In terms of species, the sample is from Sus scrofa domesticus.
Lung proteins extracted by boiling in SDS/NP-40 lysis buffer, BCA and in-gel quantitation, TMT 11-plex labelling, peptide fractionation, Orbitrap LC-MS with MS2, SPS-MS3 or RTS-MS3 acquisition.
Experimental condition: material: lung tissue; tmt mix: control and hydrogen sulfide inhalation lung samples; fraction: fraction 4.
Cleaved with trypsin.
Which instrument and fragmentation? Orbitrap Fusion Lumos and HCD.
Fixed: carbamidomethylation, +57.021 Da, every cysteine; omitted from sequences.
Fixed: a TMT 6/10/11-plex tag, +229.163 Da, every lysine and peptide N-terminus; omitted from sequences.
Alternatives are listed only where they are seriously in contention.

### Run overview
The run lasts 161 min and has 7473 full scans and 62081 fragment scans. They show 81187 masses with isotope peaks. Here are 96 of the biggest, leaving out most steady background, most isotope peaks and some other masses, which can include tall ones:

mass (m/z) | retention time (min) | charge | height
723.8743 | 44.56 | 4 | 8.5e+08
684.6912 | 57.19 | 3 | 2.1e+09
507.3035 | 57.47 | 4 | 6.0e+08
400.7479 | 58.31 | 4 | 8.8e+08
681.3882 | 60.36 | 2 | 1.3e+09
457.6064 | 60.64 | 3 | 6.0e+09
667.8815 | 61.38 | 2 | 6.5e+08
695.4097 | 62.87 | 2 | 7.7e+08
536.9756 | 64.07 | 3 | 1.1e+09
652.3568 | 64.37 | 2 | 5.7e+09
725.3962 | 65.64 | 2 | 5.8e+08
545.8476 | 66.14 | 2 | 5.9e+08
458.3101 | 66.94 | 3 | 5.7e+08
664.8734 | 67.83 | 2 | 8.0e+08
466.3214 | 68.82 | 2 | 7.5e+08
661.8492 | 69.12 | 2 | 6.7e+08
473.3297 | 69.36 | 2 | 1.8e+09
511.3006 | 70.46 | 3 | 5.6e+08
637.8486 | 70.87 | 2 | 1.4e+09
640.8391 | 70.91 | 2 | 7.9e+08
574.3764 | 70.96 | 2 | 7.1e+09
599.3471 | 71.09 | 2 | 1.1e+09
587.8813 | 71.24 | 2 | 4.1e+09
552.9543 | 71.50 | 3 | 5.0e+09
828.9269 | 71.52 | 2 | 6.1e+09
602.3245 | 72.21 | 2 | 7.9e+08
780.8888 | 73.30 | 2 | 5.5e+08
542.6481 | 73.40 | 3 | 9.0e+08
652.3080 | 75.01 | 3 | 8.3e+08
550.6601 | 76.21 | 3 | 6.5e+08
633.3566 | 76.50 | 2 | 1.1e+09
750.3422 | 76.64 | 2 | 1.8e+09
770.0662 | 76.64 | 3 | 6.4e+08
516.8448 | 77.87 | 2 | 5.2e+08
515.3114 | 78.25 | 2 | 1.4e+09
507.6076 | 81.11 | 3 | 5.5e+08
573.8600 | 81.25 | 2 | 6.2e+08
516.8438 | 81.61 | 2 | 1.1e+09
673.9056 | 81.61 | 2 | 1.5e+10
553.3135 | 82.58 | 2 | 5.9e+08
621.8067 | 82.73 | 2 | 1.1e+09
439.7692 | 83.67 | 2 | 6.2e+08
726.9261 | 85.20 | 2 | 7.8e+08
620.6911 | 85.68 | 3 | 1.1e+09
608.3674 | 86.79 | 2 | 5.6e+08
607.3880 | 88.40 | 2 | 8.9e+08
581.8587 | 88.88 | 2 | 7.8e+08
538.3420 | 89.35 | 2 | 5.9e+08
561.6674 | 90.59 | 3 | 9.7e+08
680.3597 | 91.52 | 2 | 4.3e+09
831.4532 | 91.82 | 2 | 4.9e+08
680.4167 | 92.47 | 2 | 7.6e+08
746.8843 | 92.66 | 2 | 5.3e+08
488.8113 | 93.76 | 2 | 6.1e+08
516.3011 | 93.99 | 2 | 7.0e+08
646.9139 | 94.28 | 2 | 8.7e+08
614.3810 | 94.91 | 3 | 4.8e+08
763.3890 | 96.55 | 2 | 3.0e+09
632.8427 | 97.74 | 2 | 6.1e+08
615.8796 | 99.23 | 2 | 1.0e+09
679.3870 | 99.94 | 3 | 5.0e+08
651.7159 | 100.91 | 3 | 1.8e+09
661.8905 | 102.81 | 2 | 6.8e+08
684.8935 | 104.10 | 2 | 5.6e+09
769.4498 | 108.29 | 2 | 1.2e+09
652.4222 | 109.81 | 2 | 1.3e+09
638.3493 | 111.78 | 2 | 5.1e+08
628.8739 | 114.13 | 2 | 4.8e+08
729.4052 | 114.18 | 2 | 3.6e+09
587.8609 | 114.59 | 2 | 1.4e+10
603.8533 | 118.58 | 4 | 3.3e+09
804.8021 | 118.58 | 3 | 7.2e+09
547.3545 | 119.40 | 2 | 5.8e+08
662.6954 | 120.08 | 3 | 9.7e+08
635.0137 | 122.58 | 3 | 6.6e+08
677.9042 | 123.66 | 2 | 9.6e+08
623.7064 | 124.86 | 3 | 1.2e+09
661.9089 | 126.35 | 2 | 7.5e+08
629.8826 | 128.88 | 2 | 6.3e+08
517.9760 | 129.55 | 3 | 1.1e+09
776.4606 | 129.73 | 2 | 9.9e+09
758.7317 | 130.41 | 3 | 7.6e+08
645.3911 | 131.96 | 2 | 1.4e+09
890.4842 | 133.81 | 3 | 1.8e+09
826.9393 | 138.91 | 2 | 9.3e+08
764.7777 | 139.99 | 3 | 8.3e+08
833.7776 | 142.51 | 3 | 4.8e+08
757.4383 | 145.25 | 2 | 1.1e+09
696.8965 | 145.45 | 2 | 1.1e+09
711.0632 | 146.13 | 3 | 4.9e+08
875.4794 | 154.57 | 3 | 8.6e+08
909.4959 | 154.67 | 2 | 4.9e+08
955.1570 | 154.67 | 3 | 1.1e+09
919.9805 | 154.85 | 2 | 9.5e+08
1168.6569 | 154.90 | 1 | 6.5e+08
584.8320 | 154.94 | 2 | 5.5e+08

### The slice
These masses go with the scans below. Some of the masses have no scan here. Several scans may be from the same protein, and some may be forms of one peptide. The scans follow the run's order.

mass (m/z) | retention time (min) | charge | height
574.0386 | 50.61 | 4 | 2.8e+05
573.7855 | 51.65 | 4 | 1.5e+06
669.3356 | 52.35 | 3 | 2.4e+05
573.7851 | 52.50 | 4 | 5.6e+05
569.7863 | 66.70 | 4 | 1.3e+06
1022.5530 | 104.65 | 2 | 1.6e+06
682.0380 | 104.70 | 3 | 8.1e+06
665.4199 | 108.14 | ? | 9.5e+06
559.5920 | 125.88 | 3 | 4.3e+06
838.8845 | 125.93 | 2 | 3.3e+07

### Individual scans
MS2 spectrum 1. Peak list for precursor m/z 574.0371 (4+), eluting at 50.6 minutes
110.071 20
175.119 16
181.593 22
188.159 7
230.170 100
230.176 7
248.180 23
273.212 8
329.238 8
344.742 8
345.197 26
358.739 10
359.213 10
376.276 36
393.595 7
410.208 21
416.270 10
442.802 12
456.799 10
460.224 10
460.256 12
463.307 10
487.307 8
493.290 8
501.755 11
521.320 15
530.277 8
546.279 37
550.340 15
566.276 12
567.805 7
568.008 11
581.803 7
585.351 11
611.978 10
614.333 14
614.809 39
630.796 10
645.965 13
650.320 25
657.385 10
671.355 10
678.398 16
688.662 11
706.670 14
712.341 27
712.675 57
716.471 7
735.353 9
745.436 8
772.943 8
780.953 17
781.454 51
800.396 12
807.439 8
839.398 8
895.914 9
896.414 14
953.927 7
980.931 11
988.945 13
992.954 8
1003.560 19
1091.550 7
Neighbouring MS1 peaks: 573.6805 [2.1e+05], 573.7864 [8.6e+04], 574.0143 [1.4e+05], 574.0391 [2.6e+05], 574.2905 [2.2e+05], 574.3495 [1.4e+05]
What each peak is: y1 175.119, y5 2+ 460.256, y7 1091.550, y7 2+ 546.279, y8 2+ 614.809, y8 3+ 410.208, b1 329.238, b2 416.270, b5 735.353, b15 3+ 706.670, b4-CH4SO 614.333, b5-CH4SO 671.355, b6-CH4SO 800.396, immonium H 110.071, whole tag 230.170
Leading candidate: VSM(ox)N(deam)GETVHGDEEKER isolated at M+1
Match confidence: outside chance, 25%
Also possible: -
Source protein: LIM and calponin homology domains 1 (A0A8D0W1T0), if the peptide is right

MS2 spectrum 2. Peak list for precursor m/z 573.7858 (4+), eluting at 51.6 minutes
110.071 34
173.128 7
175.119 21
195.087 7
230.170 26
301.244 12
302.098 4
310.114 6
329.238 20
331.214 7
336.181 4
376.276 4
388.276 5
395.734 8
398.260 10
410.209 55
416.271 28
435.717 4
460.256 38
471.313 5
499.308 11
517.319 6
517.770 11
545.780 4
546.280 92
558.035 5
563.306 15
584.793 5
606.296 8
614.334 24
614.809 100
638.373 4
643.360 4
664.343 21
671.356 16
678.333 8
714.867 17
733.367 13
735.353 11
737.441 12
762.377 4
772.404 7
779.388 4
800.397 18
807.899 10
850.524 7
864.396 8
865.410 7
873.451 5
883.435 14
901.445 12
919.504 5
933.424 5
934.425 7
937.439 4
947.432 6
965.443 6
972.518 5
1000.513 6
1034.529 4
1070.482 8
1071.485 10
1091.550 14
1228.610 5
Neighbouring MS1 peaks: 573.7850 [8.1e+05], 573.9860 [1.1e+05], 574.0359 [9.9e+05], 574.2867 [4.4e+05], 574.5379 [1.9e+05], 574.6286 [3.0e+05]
What each peak is: y1 175.119, y3 2+ 331.214, y4 2+ 395.734, y5 919.504, y5 2+ 460.256, y6 1034.529, y6 2+ 517.770, y7 1091.550, y7 2+ 546.280, y8 1228.610, y8 2+ 614.809, y8 3+ 410.209, y9 2+ 664.343, y10 2+ 714.867, y11 2+ 779.388, y12 2+ 807.899, y13 2+ 865.410, b1 329.238, b2 416.271, b3 563.306, b4 678.333, b5 735.353, b6 864.396, b7 965.443, y8-NH3 2+ 606.296, b2-H2O 398.260, b3-CH4SO 499.308, b4-CH4SO 614.334, b5-CH4SO 671.356, b6-CH4SO 800.397, b7-CH4SO 901.445, b7-H2O 947.432, b8-CH4SO 1000.513, a1 301.244, a2 388.276, internal HG 195.087, internal N(deam)GE 302.098, internal HGD 310.114, immonium H 110.071, whole tag 230.170
Leading candidate: VSM(ox)N(deam)GETVHGDEEKER
Match confidence: secure, 99%
Also possible: -
Source protein: LIM and calponin homology domains 1 (A0A8D0W1T0)

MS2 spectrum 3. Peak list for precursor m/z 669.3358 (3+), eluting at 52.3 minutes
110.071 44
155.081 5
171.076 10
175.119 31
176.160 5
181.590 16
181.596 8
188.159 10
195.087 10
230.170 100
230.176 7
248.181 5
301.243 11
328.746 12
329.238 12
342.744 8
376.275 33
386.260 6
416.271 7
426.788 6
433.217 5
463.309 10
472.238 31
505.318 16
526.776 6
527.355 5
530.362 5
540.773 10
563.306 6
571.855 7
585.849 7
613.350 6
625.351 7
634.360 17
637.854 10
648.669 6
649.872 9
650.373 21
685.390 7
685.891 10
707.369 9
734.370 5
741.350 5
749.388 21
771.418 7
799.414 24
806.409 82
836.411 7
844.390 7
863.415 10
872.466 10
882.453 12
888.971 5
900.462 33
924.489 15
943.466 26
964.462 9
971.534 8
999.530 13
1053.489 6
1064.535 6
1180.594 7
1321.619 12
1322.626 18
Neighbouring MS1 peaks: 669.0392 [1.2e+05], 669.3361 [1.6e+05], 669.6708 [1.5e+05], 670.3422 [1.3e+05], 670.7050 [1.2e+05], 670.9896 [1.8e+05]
Compared with scan 2, this peptide measures about 286.13 Da lighter. Recurring here: scan 2's b1, b2 and b3.
What each peak is: y1 376.275, y2 505.318, y3 634.360, y4 749.388, y5 806.409, y6 943.466, y6 2+ 472.238, b1 329.238, b2 416.271, b3 563.306, b5 734.370, b6 863.415, b7 964.462, b4-CH4SO 613.350, b6-CH4SO 799.414, b7-CH4SO 900.462, b8-CH4SO 999.530, a1 301.243, immonium H 110.071, whole tag 230.170
Leading candidate: VSM(ox)NGETVHGDEEK
Match confidence: secure, 99%
Also possible: -
Source protein: LIM and calponin homology domains 1 (A0A8D0W1T0)

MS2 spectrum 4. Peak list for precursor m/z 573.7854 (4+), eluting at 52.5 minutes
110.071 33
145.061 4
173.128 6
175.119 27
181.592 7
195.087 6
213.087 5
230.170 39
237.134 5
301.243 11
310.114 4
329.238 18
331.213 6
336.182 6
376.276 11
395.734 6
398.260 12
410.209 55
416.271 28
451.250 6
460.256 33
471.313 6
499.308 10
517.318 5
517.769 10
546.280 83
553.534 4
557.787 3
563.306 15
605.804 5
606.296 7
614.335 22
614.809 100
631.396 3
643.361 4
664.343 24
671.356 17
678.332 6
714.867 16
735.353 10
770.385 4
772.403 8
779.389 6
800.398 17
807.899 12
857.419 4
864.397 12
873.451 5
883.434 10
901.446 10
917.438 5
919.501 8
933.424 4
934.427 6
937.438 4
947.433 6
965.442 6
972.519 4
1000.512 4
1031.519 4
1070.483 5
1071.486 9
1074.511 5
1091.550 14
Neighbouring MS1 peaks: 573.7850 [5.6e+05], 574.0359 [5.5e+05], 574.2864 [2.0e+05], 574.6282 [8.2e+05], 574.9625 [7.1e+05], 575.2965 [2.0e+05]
Same precursor as scan 2. The peaks in common include scan 2's y7, y7 2+, y8 2+, y8 3+, y9 2+, y10 2+, y11 2+ and y12 2+.
What each peak is: y1 175.119, y3 2+ 331.213, y4 2+ 395.734, y5 919.501, y5 2+ 460.256, y6 2+ 517.769, y7 1091.550, y7 2+ 546.280, y8 2+ 614.809, y8 3+ 410.209, y9 2+ 664.343, y10 2+ 714.867, y11 2+ 779.389, y12 2+ 807.899, b1 329.238, b2 416.271, b3 563.306, b4 678.332, b5 735.353, b6 864.397, b7 965.442, y5-H2O 2+ 451.250, y8-H2O 2+ 605.804, y8-NH3 2+ 606.296, y11-H2O 2+ 770.385, b2-H2O 398.260, b3-CH4SO 499.308, b4-CH4SO 614.335, b5-CH4SO 671.356, b6-CH4SO 800.398, b7-CH4SO 901.446, b7-H2O 947.433, b8-CH4SO 1000.512, a1 301.243, precursor-CH4SO 4+ 557.787, internal HG 195.087, internal VH 237.134, internal HGD 310.114, immonium H 110.071, whole tag 230.170
Leading candidate: VSM(ox)N(deam)GETVHGDEEKER
Match confidence: secure, 99%
Also possible: -
Source protein: LIM and calponin homology domains 1 (A0A8D0W1T0)

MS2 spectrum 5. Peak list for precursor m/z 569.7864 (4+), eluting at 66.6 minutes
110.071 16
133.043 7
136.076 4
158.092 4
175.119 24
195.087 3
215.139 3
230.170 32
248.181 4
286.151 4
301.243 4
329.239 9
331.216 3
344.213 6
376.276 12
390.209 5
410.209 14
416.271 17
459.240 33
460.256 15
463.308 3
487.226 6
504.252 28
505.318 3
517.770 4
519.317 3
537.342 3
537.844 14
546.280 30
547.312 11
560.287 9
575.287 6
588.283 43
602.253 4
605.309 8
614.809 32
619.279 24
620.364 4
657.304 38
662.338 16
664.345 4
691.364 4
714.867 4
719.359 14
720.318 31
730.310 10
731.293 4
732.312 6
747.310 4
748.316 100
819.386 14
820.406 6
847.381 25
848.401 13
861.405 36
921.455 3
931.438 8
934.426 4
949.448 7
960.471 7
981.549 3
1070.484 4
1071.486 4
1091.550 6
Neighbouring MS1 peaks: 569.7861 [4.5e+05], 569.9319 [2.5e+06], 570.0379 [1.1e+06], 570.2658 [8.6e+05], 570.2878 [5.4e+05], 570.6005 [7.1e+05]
Relative to scan 4, this peptide measures about 16.00 Da lighter. Recurring here: that scan's y5 2+, y6 2+, y7, y7 2+, y8 2+, y8 3+, y9 2+ and y10 2+. Moved by the same mass: scan 4's b3 to 547.312, b4 to 662.338, b5 to 719.359, b6 to 848.401, b7 to 949.448.
What each peak is: y1 175.119, y3 2+ 331.216, y5 2+ 460.256, y6 2+ 517.770, y7 1091.550, y7 2+ 546.280, y8 2+ 614.809, y8 3+ 410.209, y9 2+ 664.345, y10 2+ 714.867, b1 329.239, b2 416.271, b3 547.312, b4 662.338, b5 719.359, b6 848.401, b7 949.448, y1-NH3 158.092, y2-H2O 286.151, b7-H2O 931.438, a1 301.243, a3 519.317, a5 691.364, a6 820.406, a7 921.455, immonium H 110.071, whole tag 230.170
Leading candidate: VSMN(deam)GETVHGDEEKER
Match confidence: secure, 99%
Also possible: -
Source protein: LIM and calponin homology domains 1 (A0A8D0W1T0)

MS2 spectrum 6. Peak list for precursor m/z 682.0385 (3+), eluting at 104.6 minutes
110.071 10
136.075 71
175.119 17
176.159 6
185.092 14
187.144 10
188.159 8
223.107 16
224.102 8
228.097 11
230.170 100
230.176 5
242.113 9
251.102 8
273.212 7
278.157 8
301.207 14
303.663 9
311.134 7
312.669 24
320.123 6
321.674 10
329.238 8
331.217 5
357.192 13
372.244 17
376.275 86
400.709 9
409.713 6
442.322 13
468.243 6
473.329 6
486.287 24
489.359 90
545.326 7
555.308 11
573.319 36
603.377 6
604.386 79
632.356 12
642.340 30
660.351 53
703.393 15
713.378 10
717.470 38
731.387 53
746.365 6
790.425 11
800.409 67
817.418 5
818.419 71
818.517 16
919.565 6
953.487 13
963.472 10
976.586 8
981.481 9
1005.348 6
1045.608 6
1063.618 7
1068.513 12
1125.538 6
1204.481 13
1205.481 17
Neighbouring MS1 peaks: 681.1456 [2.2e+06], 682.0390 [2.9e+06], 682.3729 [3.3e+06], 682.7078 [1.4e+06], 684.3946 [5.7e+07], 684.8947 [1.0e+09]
What each peak is: y1 376.275, y2 489.359, y3 604.386, y4 717.470, y5 818.517, y6 919.565, y7 976.586, y8 1063.618, b1 301.207, b2 372.244, b3 486.287, b4 573.319, b5 660.351, b6 731.387, b7 818.419, b8 981.481, b9 1068.513, b10 1125.538, y8-H2O 1045.608, b4-H2O 555.308, b5-H2O 642.340, b6-H2O 713.378, b7-H2O 800.409, b8-H2O 963.472, a1 273.212, a4 545.326, a5 632.356, a6 703.393, a7 790.425, a8 953.487, internal SY-CO 223.107, internal SY 251.102, immonium Y 136.075, whole tag 230.170
Leading candidate: AANSSASYSGTTLDLK
Match confidence: secure, 99%
Also possible: -
Source protein: LIM and calponin homology domains 1 (A0A8D0W1T0)

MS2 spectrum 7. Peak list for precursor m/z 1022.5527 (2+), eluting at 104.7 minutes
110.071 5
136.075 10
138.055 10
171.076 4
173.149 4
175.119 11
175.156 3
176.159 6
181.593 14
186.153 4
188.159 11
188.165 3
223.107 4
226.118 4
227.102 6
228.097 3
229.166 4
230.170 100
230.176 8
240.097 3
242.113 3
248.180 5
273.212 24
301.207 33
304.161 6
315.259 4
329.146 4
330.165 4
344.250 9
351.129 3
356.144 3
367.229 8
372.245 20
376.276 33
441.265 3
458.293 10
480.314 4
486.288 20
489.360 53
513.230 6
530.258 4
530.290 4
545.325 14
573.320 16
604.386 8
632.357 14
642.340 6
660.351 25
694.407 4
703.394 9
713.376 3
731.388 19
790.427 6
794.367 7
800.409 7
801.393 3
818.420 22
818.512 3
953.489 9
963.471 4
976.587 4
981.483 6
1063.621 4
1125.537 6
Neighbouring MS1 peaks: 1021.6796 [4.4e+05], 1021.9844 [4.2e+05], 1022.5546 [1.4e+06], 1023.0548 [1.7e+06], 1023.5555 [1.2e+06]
The same neutral mass as scan 6, in a different charge state and at about the same time. The peaks in common include that scan's b8, b10, y1, y2, y3, y5, y7 and y8.
What each peak is: y1 376.276, y2 489.360, y3 604.386, y5 818.512, y7 976.587, y8 1063.621, b1 301.207, b2 372.245, b3 486.288, b4 573.320, b5 660.351, b6 731.388, b7 818.420, b8 981.483, b10 1125.537, b5-H2O 642.340, b6-H2O 713.376, b7-H2O 800.409, b7-NH3 801.393, b8-H2O 963.471, a1 273.212, a2 344.250, a3 458.293, a4 545.325, a5 632.357, a6 703.394, a7 790.427, a8 953.489, internal TLD 330.165, immonium Y 136.075, whole tag 230.170
Leading candidate: AANSSASYSGTTLDLK
Match confidence: secure, 99%
Also possible: -
Source protein: LIM and calponin homology domains 1 (A0A8D0W1T0)

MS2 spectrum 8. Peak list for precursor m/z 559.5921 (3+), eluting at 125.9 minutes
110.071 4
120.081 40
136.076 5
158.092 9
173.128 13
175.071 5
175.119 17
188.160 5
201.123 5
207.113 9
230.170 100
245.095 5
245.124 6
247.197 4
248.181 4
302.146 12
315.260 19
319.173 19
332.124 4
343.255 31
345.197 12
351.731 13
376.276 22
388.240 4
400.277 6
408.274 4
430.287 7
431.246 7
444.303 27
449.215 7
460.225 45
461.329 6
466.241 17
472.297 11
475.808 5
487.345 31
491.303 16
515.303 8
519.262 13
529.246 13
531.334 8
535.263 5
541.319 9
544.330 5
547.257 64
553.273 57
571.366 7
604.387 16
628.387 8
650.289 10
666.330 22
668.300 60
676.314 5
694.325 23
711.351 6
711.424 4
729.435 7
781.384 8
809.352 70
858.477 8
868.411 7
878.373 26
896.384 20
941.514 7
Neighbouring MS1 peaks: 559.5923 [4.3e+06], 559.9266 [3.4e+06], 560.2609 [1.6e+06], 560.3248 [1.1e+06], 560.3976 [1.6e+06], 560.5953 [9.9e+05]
What each peak is: y1 175.119, y3 319.173, y4 466.241, y5 553.273, y6 668.300, y7 781.384, y8 868.411, b1 345.197, b2 460.225, b3 547.257, b4 694.325, b5 809.352, b6 896.384, y1-NH3 158.092, y2-NH3 245.124, y3-NH3 302.146, y4-NH3 449.215, y5-H2O 535.263, y6-H2O 650.289, b3-H2O 529.246, b4-H2O 676.314, b6-H2O 878.373, a3 519.262, a4 666.330, internal SL-CO 173.128, internal SL 201.123, immonium F 120.081, whole tag 230.170
Leading candidate: DDSFDSLDSFGSR
Match confidence: secure, 99%
Also possible: -
Source protein: LIM and calponin homology domains 1 (A0A8D0W1T0)

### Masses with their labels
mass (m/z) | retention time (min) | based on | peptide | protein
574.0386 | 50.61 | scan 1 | VSM(ox)N(deam)GETVHGDEEKER isolated at M+1 (only a guess) | LIM and calponin homology domains 1 (A0A8D0W1T0), if the peptide is right
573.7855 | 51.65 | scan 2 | VSM(ox)N(deam)GETVHGDEEKER | LIM and calponin homology domains 1 (A0A8D0W1T0)
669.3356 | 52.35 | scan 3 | VSM(ox)NGETVHGDEEK | LIM and calponin homology domains 1 (A0A8D0W1T0)
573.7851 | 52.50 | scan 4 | VSM(ox)N(deam)GETVHGDEEKER | LIM and calponin homology domains 1 (A0A8D0W1T0)
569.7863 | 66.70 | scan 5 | VSMN(deam)GETVHGDEEKER | LIM and calponin homology domains 1 (A0A8D0W1T0)
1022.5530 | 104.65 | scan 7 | AANSSASYSGTTLDLK | LIM and calponin homology domains 1 (A0A8D0W1T0)
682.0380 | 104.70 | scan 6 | AANSSASYSGTTLDLK | LIM and calponin homology domains 1 (A0A8D0W1T0)
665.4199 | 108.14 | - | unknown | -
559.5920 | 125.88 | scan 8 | DDSFDSLDSFGSR | LIM and calponin homology domains 1 (A0A8D0W1T0)
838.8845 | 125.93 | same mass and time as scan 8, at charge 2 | DDSFDSLDSFGSR | LIM and calponin homology domains 1 (A0A8D0W1T0)

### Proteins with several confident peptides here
- Scans 2, 3, 4, 5, 6, 7 and 8: 4 peptides of LIM and calponin homology domains 1 (A0A8D0W1T0). These scans cover residues 136-151, 199-211 and 1106-1121 of its 1629 residues. Scan 1 may belong here too.